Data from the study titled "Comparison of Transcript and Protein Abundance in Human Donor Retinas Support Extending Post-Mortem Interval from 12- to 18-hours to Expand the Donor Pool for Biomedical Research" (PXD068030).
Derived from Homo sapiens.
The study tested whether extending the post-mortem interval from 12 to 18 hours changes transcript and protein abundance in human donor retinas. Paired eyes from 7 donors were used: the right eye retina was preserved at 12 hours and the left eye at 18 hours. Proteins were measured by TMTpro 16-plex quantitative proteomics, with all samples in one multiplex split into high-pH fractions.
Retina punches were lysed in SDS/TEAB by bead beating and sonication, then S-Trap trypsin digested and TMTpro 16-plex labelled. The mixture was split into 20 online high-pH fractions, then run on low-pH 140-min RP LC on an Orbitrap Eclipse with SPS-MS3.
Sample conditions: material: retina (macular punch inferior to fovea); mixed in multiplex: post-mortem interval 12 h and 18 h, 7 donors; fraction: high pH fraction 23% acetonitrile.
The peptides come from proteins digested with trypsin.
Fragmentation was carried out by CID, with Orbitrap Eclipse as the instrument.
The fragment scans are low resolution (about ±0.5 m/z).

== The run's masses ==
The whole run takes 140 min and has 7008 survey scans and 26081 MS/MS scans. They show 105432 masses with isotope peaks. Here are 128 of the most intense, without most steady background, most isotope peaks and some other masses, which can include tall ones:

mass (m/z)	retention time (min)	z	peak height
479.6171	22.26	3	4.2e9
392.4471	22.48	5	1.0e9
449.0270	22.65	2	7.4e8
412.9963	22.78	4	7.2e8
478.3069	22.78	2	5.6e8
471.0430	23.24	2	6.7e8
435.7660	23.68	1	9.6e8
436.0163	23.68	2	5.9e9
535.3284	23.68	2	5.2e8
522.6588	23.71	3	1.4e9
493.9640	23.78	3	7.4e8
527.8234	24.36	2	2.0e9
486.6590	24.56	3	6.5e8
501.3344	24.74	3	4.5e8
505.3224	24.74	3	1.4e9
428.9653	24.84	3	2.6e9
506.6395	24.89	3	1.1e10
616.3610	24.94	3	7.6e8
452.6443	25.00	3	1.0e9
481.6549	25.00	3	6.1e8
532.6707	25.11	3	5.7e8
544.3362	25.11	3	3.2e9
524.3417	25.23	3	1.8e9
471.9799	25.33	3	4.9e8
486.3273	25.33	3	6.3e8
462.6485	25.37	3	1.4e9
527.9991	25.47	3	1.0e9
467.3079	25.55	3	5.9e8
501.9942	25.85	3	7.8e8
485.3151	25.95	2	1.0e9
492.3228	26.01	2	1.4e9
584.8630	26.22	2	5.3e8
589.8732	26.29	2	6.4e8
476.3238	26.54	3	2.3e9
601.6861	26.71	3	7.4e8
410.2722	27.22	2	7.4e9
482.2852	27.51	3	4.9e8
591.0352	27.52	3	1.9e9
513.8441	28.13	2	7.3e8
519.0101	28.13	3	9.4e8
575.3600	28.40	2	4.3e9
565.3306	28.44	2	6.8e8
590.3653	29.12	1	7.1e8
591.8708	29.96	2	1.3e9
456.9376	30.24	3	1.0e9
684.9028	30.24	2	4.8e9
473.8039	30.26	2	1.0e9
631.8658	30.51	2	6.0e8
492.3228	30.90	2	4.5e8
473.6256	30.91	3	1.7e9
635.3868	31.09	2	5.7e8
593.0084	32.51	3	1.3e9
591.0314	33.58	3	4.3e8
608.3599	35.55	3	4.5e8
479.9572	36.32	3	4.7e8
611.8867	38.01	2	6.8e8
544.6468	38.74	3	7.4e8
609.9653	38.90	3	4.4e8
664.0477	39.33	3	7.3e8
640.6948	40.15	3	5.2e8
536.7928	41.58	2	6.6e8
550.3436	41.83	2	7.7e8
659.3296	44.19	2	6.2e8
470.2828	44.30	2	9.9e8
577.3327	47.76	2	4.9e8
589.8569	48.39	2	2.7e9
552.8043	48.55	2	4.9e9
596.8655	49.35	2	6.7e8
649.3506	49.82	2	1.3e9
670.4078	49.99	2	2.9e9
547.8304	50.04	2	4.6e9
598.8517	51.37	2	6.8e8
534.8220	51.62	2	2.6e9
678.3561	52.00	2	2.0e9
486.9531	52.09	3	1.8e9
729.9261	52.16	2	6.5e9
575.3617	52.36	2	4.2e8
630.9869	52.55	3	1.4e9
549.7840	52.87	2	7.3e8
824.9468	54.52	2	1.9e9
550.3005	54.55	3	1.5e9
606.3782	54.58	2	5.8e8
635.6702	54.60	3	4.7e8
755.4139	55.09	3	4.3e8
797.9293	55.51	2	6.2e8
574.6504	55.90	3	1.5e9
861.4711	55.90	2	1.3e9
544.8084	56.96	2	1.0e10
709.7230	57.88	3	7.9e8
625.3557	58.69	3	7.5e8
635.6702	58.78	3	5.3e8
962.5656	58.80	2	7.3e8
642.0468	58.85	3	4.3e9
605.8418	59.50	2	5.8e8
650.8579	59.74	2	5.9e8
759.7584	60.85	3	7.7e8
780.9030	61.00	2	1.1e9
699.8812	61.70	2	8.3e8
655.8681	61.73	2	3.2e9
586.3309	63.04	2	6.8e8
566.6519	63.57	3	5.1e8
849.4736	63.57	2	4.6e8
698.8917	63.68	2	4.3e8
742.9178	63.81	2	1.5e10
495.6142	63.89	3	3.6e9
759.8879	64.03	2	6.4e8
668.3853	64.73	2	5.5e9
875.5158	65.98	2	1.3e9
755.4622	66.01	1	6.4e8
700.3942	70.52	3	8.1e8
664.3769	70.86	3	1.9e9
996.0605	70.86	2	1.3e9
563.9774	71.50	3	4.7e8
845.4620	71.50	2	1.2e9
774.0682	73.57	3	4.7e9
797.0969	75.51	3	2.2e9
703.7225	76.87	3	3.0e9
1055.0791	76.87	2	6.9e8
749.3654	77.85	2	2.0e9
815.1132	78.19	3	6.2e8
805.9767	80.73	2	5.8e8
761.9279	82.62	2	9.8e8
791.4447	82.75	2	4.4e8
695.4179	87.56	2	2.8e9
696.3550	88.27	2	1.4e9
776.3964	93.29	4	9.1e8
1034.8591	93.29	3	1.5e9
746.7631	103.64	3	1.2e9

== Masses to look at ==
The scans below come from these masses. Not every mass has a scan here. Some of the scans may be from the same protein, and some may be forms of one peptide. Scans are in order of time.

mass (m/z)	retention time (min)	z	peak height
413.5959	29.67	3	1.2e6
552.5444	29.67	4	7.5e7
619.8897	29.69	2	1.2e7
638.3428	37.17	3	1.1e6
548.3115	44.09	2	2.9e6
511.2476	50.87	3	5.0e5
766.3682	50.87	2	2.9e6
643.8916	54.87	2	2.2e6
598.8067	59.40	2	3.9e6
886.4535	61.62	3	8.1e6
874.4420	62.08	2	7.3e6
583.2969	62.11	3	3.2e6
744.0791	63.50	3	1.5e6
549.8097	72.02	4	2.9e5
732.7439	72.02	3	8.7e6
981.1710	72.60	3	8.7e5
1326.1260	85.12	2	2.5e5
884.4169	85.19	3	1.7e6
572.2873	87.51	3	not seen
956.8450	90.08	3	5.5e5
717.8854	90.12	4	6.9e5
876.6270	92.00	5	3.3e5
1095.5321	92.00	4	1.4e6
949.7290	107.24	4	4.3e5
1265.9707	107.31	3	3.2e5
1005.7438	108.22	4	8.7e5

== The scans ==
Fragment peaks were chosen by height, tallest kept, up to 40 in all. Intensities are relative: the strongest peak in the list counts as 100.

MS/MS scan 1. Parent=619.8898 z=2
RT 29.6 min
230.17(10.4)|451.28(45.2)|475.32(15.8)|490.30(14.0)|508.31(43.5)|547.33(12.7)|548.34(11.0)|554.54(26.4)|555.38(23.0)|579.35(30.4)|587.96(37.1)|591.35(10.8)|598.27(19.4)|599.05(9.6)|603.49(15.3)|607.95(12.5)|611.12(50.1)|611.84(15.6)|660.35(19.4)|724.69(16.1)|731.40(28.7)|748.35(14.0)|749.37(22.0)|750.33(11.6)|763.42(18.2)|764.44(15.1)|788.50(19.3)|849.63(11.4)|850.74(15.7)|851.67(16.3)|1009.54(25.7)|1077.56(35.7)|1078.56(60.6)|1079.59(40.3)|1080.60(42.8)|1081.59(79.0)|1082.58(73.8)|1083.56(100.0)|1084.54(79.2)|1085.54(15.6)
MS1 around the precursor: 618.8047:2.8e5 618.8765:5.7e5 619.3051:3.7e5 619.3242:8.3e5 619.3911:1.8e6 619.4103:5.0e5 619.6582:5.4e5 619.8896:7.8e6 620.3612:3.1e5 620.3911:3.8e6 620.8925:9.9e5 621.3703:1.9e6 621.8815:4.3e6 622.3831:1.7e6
Peptide candidates:
  (tmtpro)-GQGLAGK(tmtpro) (prob. 0.98)
Protein: Protein unc-45 homolog A (UNC45A, Q9H3U1)
Ions assigned:
mz,ion
451.28,y1+
490.30,b2+
508.31,y2+
547.33,b3+
579.35,y3+
611.12,parent-H2O++
660.35,b4+
731.40,b5+
749.37,y5+
750.33,y5+ 13C
788.50,b6+

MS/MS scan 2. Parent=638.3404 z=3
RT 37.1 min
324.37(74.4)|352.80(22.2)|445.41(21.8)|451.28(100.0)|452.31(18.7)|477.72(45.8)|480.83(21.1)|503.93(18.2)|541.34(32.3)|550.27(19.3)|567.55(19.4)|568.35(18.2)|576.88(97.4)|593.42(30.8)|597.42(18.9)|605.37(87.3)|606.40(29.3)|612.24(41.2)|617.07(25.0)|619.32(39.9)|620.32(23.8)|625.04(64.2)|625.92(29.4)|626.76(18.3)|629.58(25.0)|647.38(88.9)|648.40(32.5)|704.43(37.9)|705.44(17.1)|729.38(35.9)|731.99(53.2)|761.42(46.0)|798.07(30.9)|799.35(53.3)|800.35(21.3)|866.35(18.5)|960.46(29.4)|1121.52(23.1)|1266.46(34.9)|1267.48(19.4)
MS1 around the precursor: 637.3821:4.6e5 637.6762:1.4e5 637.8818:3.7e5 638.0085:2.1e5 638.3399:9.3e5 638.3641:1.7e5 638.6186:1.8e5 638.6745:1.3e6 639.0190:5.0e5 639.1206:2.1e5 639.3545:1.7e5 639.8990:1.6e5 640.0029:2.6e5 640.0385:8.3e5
Peptide candidates:
  (tmtpro)-MNDSNSAGAGGPVK(tmtpro) (prob. 0.99)
Protein: Ras-related protein Rab-8B (RAB8B, Q92930)
Ions assigned:
mz,ion
324.37,y3++
352.80,y4++
445.41,y7++
451.28,y1+
452.31,y1+ 13C
480.83,y8++
503.93,b7-H2O++
541.34,b8++
550.27,b2+ or y2+
576.88,b9++
605.37,b10++
625.04,y11++
647.38,y3+
648.40,y3+ 13C
704.43,y4+
705.44,y4+ 13C
731.99,b13++
761.42,y5+
866.35,b5+
960.46,y8+
1266.46,b11+
1267.48,b11+ 13C

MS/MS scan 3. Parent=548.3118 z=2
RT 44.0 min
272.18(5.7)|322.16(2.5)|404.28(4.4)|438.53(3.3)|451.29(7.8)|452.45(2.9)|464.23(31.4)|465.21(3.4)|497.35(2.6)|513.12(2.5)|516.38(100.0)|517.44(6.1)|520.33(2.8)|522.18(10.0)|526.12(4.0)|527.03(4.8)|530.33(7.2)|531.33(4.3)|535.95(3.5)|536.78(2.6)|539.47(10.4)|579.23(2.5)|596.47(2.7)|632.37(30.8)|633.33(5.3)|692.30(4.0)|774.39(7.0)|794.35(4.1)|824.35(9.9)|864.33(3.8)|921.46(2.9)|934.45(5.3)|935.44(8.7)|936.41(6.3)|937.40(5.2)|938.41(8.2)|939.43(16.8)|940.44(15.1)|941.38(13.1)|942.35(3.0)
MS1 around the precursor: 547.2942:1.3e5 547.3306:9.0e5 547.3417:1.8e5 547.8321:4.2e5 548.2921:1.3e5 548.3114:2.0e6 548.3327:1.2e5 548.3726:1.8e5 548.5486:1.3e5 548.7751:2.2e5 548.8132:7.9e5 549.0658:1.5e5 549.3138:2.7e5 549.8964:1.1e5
Peptide candidates:
  (tmtpro)-VIDMTGR (prob. 0.95)
Protein: Tuftelin-interacting protein 11 (TFIP11, Q9UBB9)
Ions assigned:
mz,ion
404.28,b1+
464.23,y4+
465.21,y4+ 13C
539.47,parent-H2O++
579.23,y5+
632.37,b3+
633.33,b3+ 13C
692.30,y6+
864.33,b5+
921.46,b6+

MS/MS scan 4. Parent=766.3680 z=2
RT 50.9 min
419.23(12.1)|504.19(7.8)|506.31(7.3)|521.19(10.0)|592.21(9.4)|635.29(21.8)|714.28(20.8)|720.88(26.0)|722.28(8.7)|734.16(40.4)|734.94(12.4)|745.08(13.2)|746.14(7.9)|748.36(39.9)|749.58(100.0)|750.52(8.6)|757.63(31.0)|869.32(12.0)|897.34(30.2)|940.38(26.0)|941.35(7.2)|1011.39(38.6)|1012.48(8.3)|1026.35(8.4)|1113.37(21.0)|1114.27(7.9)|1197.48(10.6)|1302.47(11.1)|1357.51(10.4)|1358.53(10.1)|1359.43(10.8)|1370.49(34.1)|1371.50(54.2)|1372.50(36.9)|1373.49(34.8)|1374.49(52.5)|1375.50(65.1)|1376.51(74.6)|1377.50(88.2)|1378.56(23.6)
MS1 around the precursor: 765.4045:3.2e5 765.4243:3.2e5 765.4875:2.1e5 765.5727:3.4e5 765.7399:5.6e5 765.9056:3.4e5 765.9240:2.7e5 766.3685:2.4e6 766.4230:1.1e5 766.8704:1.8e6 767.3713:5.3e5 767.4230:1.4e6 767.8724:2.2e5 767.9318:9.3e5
Peptide candidates:
  (tmtpro)-NSESFAAWC(cam)R (prob. 0.99)
Protein: Protein LRATD2 (LRATD2, Q96KN1) (or a close relative)
Ions assigned:
mz,ion
419.23,b1+
504.19,y3-NH3+
506.31,b2+
521.19,y3+
592.21,y4+
635.29,b3+
722.28,b4+
757.63,parent-H2O++
869.32,b5+
897.34,y7+
940.38,b6+
941.35,b6+ 13C
1011.39,b7+
1012.48,b7+ 13C
1026.35,y8+
1113.37,y9+
1114.27,y9+ 13C
1197.48,b8+
1357.51,b9+
1358.53,b9+ 13C

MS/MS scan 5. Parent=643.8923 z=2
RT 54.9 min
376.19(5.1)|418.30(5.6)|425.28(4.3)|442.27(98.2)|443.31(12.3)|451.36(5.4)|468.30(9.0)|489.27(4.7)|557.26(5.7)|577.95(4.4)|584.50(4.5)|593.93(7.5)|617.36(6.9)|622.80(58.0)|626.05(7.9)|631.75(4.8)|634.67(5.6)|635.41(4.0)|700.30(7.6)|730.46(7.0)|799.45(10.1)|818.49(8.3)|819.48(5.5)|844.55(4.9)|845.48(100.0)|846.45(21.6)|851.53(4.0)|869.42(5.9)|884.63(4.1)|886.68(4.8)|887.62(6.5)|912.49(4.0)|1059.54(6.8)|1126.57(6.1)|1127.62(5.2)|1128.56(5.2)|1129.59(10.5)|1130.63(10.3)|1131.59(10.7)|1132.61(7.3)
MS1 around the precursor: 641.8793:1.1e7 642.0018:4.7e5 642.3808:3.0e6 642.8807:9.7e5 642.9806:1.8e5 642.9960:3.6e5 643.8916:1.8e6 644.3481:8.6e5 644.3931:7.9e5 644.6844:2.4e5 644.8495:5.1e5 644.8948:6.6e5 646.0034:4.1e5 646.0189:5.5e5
Peptide candidates: none found

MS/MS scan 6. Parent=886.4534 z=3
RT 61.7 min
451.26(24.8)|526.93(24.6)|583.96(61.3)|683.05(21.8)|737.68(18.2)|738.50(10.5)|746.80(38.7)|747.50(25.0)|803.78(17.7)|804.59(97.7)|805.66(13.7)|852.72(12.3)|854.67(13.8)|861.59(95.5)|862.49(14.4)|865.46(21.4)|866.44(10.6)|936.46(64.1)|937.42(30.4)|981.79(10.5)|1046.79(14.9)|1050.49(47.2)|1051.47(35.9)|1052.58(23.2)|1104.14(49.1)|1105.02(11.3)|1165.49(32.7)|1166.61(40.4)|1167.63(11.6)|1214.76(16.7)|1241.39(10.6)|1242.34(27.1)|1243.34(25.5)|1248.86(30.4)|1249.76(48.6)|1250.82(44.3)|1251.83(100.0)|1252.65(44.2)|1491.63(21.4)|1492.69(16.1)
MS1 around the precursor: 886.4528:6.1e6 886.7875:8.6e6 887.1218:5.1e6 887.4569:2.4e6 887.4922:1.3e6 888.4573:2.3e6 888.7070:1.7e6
Peptide candidates:
  (tmtpro)-K(tmtpro)WENPTQN(deam)NAGLEDFER (prob. 0.75)
  (tmtpro)-K(tmtpro)WENPTQNN(deam)AGLEDFER (prob. 0.20)
Protein: cAMP-dependent protein kinase catalytic subunit beta (PRKACB, P22694)
Ions assigned under the best match:
mz,ion
451.26,y3+
526.93,b3++
583.96,b4++
683.05,b6++
746.80,y13++
804.59,b8++
852.72,b9-H2O++
861.59,b9++
865.46,y7+
866.44,y7+ 13C
936.46,y8+
937.42,y8+ 13C
1046.79,b13++
1050.49,y9+
1051.47,y9+ 13C
1104.14,b14++
1165.49,y10+
1166.61,b4+
1167.63,b4+ 13C
1242.34,b16++
1491.63,y13+
1492.69,y13+ 13C

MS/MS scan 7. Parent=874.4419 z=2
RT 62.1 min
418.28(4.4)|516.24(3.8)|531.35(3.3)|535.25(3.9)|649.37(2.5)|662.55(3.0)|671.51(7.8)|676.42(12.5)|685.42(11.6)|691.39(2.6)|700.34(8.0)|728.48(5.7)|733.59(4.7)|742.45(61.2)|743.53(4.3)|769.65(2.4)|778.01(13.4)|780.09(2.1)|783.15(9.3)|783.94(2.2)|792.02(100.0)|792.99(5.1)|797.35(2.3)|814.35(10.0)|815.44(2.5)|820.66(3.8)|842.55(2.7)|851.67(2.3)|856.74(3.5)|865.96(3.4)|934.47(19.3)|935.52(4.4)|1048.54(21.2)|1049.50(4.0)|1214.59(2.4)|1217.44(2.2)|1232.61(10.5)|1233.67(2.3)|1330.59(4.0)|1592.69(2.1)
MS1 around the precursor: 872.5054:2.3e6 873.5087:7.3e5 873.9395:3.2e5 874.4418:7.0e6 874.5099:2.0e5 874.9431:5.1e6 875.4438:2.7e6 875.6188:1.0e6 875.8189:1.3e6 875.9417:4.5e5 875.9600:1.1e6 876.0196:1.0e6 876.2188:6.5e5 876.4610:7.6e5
Peptide candidates:
  (tmtpro)-ILC(cam)QDNPSHNVF (prob. 0.99)
Protein: Serpin B9 (SERPINB9, P50453)
Ions assigned:
mz,ion
418.28,b1+
516.24,y4+
531.35,b2+
676.42,b9-H2O++
685.42,b9++
691.39,b3+
700.34,y6+
742.45,b10++
792.02,b11++
797.35,y7-NH3+
814.35,y7+
815.44,y7+ 13C
934.47,b5+
935.52,b5+ 13C
1048.54,b6+
1049.50,b6+ 13C
1214.59,b8-H2O+
1217.44,y10+
1232.61,b8+
1233.67,b8+ 13C
1330.59,y11+

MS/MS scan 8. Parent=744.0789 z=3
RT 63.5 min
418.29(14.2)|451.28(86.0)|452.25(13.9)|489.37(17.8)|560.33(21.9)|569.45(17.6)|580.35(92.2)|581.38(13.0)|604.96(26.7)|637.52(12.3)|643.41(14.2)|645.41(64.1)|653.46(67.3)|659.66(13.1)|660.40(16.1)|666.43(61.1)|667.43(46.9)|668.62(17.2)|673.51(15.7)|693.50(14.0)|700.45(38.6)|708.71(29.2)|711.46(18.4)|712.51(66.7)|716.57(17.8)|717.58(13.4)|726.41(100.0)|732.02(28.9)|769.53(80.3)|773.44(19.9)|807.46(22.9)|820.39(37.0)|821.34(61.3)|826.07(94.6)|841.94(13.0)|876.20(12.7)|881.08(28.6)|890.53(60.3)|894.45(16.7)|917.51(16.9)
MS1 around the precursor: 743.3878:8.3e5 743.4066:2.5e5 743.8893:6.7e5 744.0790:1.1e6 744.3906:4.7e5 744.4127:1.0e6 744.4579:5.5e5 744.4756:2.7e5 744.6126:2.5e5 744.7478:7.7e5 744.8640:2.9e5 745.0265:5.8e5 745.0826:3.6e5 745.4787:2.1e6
Peptide candidates:
  (tmtpro)-ELIQEYGAQSGGLEK(tmtpro) (prob. 0.99)
Protein: Epiplakin (EPPK1, P58107)
Ions assigned:
mz,ion
451.28,y1+
452.25,y1+ 13C
560.33,b7-H2O++
569.45,b7++
580.35,y2+
581.38,y2+ 13C
604.96,b8++
660.40,b3+
693.50,y3+
712.51,b10++
732.02,b11-H2O++
769.53,b12++
807.46,y5+
826.07,b13++
890.53,b14++
894.45,y6+
917.51,b5+

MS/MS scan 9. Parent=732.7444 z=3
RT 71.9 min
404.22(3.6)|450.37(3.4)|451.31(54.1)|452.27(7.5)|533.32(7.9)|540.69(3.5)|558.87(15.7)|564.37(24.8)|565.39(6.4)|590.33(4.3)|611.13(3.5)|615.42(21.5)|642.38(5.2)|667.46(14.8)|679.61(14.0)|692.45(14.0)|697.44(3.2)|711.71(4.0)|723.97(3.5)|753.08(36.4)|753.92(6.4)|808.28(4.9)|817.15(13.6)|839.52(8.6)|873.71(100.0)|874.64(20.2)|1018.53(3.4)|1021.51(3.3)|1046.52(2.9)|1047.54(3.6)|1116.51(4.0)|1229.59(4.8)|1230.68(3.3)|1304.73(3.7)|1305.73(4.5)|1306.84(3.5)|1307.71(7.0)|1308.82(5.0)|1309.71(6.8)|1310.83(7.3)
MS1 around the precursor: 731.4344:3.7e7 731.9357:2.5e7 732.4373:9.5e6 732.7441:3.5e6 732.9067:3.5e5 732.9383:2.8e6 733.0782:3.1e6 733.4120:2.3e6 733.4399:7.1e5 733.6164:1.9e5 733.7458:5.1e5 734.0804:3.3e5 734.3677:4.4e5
Peptide candidates:
  (tmtpro)-DIPNENELQFQIK(tmtpro) (prob. 0.99)
Protein: AP-2 complex subunit beta (AP2B1, P63010)
Ions assigned:
mz,ion
451.31,y1+
452.27,y1+ 13C
533.32,b2+
558.87,b7++
564.37,y2+
565.39,y2+ 13C
615.42,b8++
679.61,b9++
692.45,y3+
753.08,b10++
817.15,b11++
839.52,y4+
873.71,b12++
1116.51,b7+
1229.59,b8+
1230.68,b8+ 13C
1305.73,y8-H2O+
1306.84,y8-H2O+ 13C

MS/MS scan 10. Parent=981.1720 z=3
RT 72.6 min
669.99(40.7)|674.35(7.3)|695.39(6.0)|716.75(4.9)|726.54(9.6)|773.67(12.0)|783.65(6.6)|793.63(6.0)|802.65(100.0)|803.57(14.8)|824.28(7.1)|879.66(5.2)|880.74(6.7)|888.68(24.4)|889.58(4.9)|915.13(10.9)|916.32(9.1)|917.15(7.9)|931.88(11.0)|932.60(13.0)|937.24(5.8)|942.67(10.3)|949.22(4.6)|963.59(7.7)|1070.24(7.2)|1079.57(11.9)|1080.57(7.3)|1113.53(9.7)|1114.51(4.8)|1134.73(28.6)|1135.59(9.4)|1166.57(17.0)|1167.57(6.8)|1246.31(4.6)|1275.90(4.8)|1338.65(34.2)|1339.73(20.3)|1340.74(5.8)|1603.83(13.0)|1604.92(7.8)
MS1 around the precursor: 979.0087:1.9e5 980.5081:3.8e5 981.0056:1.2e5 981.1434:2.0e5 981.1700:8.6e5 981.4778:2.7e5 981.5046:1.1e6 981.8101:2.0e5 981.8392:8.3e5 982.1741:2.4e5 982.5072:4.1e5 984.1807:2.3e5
Peptide candidates:
  (tmtpro)-SSDTPSSLSPLNLPGAGSEMEEK(tmtpro) (prob. 0.90)
Protein: Capping protein-inhibiting regulator of actin dynamics (CRACD, Q6ZU35)
Ions assigned:
mz,ion
669.99,y10++
695.39,b4+
726.54,y11++
783.65,y12++
793.63,b13-H2O++
802.65,b13++
888.68,y14++
915.13,b16++
931.88,y15++
1079.57,b8+
1080.57,b8+ 13C
1113.53,y7+
1114.51,y7+ 13C
1166.57,b9+
1246.31,b22++
1275.90,y22++
1338.65,y10+
1339.73,y10+ 13C
1603.83,b13+
1604.92,b13+ 13C

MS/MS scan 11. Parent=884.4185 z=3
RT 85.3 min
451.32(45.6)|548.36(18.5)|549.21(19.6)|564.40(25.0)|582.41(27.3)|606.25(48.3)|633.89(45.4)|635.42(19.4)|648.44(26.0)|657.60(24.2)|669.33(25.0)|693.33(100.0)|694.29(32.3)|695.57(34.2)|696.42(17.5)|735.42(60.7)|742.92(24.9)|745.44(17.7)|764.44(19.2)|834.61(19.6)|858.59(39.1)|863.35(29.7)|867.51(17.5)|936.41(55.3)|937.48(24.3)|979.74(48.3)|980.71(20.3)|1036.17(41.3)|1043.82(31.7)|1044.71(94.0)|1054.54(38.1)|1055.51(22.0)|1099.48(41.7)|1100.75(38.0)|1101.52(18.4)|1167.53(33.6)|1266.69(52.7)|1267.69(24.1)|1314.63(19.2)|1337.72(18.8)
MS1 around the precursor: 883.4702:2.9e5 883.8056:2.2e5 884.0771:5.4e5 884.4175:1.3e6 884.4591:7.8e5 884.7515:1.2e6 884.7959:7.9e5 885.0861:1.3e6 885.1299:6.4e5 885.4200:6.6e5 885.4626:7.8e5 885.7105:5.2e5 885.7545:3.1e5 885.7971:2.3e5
Peptide candidates:
  (tmtpro)-LTESPC(triox)ALVASQYGWSGNMER (prob. 0.85)
Protein: Endoplasmin (HSP90B1, P14625)
Ions assigned:
mz,ion
549.21,y4+
606.25,y5+
648.44,b3+
657.60,y11++
669.33,b10++
693.33,y6+
694.29,y6+ 13C
735.42,b4+
742.92,y13++
858.59,b13++
936.41,y8+
937.48,y8+ 13C
1054.54,b7+
1055.51,b7+ 13C
1099.48,y9+
1167.53,b8+
1266.69,b9+
1267.69,b9+ 13C
1314.63,y11+
1337.72,b10+

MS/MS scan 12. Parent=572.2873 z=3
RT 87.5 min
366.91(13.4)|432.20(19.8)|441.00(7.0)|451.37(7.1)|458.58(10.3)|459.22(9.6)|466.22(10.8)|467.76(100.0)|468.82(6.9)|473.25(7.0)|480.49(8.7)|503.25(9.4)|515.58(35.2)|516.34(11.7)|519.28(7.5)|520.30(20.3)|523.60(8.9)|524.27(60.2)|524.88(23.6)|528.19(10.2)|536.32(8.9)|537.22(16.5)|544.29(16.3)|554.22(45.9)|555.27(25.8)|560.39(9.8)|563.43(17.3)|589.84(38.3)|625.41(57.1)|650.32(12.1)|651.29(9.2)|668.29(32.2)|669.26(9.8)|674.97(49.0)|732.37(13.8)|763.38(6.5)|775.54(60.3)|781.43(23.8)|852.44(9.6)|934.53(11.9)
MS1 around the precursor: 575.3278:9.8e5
Peptide candidates:
  (tmtpro)-SQPDMAIMAVNSF (prob. 0.99)
Protein: AP-2 complex subunit beta (AP2B1, P63010)
Ions assigned:
mz,ion
466.22,y4+
467.76,b6++
503.25,b2-NH3+
519.28,y5-H2O+
520.30,b2+
524.27,b7++
537.22,y5+
589.84,b8++
625.41,b9++
650.32,y6-H2O+
668.29,y6+
669.26,y6+ 13C
674.97,b10++
732.37,b4+
763.38,y7-H2O+
775.54,b12++
781.43,y7+
852.44,y8+
934.53,b6+

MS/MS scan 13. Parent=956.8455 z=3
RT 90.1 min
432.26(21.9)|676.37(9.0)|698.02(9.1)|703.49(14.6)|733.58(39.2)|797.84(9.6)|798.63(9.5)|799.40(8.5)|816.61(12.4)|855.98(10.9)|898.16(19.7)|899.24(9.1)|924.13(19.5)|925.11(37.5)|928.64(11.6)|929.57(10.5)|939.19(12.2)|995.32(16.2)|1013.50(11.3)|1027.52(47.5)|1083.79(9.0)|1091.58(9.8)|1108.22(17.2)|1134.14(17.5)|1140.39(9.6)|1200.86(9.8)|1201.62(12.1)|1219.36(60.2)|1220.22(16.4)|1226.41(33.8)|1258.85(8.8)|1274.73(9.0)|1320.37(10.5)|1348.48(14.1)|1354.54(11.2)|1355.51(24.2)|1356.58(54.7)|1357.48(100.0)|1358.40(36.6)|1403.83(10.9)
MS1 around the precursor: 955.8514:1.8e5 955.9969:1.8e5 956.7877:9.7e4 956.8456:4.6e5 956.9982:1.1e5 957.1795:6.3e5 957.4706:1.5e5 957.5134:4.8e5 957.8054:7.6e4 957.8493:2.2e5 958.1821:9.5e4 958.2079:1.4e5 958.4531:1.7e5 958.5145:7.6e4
Peptide candidates:
  (tmtpro)-LTAIIEEAEEAPGARPQLQDAWR (prob. 0.90)
Protein: Epiplakin (EPPK1, P58107)
Ions assigned:
mz,ion
432.26,y3+
698.02,y12++
703.49,b4+
733.58,y13++
797.84,y14++
816.61,b5+
898.16,y16++
928.64,b15++
1013.50,y8+
1083.79,y19++
1140.39,y20++
1219.36,b20++
1226.41,y22++
1274.73,b9+
1403.83,b10+

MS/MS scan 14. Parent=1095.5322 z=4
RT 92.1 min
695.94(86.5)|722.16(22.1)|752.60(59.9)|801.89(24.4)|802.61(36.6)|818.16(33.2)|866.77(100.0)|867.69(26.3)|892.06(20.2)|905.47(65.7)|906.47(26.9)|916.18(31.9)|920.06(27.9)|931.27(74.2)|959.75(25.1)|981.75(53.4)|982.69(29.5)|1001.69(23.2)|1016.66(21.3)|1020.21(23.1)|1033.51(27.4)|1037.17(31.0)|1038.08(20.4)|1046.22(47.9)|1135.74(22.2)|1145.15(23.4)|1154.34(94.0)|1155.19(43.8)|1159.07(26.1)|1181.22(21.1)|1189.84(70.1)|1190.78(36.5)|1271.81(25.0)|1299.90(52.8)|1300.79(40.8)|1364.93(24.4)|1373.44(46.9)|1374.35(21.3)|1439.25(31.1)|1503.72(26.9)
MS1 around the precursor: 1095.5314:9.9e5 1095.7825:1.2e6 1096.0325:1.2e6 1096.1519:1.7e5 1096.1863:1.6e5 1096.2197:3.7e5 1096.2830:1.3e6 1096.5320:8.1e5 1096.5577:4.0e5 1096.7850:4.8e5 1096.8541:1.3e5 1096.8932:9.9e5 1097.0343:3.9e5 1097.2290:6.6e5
Peptide candidates:
  (tmtpro)-NEEDIGAGDQGLMFGYATDETEEC(cam)M(ox)PLTIVLAHK(tmtpro) (prob. 0.90)
Protein: S-adenosylmethionine synthase isoform type-2 (MAT2A, P31153)
Ions assigned:
mz,ion
722.16,y10++
801.89,y11++
866.77,y20+++ or y12++
905.47,b5+
906.47,b5+ 13C
916.18,y21+++
920.06,b15++
931.27,y13++
959.75,y22+++
981.75,y14++
1001.69,b16++
1033.51,b7+
1037.17,b17++
1046.22,y15++
1145.15,b19++ or y17-H2O++
1154.34,y17++
1159.07,y29+++
1189.84,y18++
1299.90,y20++
1373.44,y21++
1503.72,b12+

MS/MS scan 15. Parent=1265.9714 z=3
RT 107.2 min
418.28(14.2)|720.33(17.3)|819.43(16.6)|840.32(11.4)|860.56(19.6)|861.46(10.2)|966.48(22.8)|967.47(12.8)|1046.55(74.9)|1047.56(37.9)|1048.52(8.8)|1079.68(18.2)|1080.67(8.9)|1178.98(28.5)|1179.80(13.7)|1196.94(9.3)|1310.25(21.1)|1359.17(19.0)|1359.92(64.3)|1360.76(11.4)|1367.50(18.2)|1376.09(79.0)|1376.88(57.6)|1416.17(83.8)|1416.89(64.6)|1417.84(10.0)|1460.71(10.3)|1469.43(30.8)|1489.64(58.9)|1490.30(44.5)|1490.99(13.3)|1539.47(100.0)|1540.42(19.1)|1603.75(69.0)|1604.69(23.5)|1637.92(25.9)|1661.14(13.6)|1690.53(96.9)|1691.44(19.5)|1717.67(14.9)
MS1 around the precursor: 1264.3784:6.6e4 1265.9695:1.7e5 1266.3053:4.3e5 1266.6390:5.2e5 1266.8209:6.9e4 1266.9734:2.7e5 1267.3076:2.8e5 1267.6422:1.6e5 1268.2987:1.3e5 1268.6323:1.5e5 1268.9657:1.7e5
Peptide candidates:
  (tmtpro)-IPSEEWPNPPTLQEAGLSHTEVLFVQDLTDE (prob. 0.90)
Protein: FAS-associated factor 2 (FAF2, Q96CS3)
Ions assigned:
mz,ion
418.28,b1+
720.33,y6+
819.43,y7+
860.56,b5+
861.46,b5+ 13C
966.48,y8+
967.47,y8+ 13C
1046.55,b6+
1047.56,b6+ 13C
1079.68,y9+
1080.67,y9+ 13C
1359.17,b22++
1376.09,y25++
1416.17,b23++
1489.64,b24++
1637.92,a12+

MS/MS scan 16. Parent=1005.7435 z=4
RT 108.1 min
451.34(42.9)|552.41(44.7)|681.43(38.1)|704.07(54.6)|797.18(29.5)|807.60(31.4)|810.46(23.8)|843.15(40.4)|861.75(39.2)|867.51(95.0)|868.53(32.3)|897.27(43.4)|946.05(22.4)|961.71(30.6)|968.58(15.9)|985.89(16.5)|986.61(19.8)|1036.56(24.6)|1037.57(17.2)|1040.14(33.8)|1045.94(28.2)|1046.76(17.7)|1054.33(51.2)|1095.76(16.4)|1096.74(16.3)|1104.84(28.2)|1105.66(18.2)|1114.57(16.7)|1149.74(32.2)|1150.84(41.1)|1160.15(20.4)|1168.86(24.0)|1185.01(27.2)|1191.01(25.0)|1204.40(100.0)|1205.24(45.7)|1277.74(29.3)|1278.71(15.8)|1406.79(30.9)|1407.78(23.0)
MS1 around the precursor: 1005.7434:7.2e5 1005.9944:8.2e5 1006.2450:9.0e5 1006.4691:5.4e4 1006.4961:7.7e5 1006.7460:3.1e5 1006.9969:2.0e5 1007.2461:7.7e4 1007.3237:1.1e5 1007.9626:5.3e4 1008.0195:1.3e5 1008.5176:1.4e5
Peptide candidates:
  (tmtpro)-FNLEEVLQEWEAEQGTQASN(deam)GDASTLGEETK(tmtpro) (prob. 0.60)
Protein: REST corepressor 3 (RCOR3, Q9P2K3), if the peptide is right
Ions assigned:
mz,ion
451.34,y1+
552.41,y2+
681.43,y3+
704.07,b9++
797.18,b10++
807.60,y13++
810.46,y4+
843.15,y14++
867.51,y5+
868.53,y5+ 13C
985.89,y17++
1036.56,b6+
1037.57,b6+ 13C
1054.33,b15++
1095.76,b16-H2O++
1104.84,b16++
1114.57,y19++
1149.74,b7+
1168.86,b17++ or y8+
1204.40,b18++
1277.74,b8+
1278.71,b8+ 13C
1406.79,b9+
1407.78,b9+ 13C

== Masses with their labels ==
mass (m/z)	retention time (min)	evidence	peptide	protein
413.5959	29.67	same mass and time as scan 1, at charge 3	(tmtpro)-GQGLAGK(tmtpro)	UNC45A
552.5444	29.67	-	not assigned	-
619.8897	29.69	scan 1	(tmtpro)-GQGLAGK(tmtpro)	UNC45A
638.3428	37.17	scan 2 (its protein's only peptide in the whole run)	(tmtpro)-MNDSNSAGAGGPVK(tmtpro)	RAB8B (rests on one peptide)
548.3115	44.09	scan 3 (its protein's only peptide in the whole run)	(tmtpro)-VIDMTGR	TFIP11 (rests on one peptide)
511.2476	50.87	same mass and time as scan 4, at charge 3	(tmtpro)-NSESFAAWC(cam)R	LRATD2 (or a close relative)
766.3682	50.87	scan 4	(tmtpro)-NSESFAAWC(cam)R	LRATD2 (or a close relative)
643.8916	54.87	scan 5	not assigned	-
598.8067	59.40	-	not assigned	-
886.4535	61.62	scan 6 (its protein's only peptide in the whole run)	(tmtpro)-K(tmtpro)WENPTQN(deam)NAGLEDFER (site uncertain)	PRKACB (rests on one peptide)
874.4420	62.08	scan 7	(tmtpro)-ILC(cam)QDNPSHNVF	SERPINB9
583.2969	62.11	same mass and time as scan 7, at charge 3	(tmtpro)-ILC(cam)QDNPSHNVF	SERPINB9
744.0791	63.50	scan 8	(tmtpro)-ELIQEYGAQSGGLEK(tmtpro)	EPPK1
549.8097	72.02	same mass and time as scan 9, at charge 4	(tmtpro)-DIPNENELQFQIK(tmtpro)	AP2B1
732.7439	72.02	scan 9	(tmtpro)-DIPNENELQFQIK(tmtpro)	AP2B1
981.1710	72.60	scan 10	(tmtpro)-SSDTPSSLSPLNLPGAGSEMEEK(tmtpro)	CRACD
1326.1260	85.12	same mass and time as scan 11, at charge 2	(tmtpro)-LTESPC(triox)ALVASQYGWSGNMER	HSP90B1
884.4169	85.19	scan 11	(tmtpro)-LTESPC(triox)ALVASQYGWSGNMER	HSP90B1
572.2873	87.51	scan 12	(tmtpro)-SQPDMAIMAVNSF	AP2B1
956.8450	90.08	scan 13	(tmtpro)-LTAIIEEAEEAPGARPQLQDAWR	EPPK1
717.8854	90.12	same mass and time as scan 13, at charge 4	(tmtpro)-LTAIIEEAEEAPGARPQLQDAWR	EPPK1
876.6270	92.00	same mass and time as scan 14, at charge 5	(tmtpro)-NEEDIGAGDQGLMFGYATDETEEC(cam)M(ox)PLTIVLAHK(tmtpro)	MAT2A
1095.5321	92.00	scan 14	(tmtpro)-NEEDIGAGDQGLMFGYATDETEEC(cam)M(ox)PLTIVLAHK(tmtpro)	MAT2A
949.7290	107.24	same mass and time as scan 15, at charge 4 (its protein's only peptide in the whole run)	(tmtpro)-IPSEEWPNPPTLQEAGLSHTEVLFVQDLTDE	FAF2 (rests on one peptide)
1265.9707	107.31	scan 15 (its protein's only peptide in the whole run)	(tmtpro)-IPSEEWPNPPTLQEAGLSHTEVLFVQDLTDE	FAF2 (rests on one peptide)
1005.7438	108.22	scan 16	(tmtpro)-FNLEEVLQEWEAEQGTQASN(deam)GDASTLGEETK(tmtpro) (uncertain)	RCOR3, if the peptide is right

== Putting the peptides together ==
- Scans 8 and 13: 2 peptides of Epiplakin (EPPK1, P58107). These scans cover residues 1812-1826 and 2571-2593 of its 5088 residues.
- Scans 9 and 12: 2 peptides of AP-2 complex subunit beta (AP2B1, P63010). These scans cover residues 79-91 and 843-855 of its 937 residues.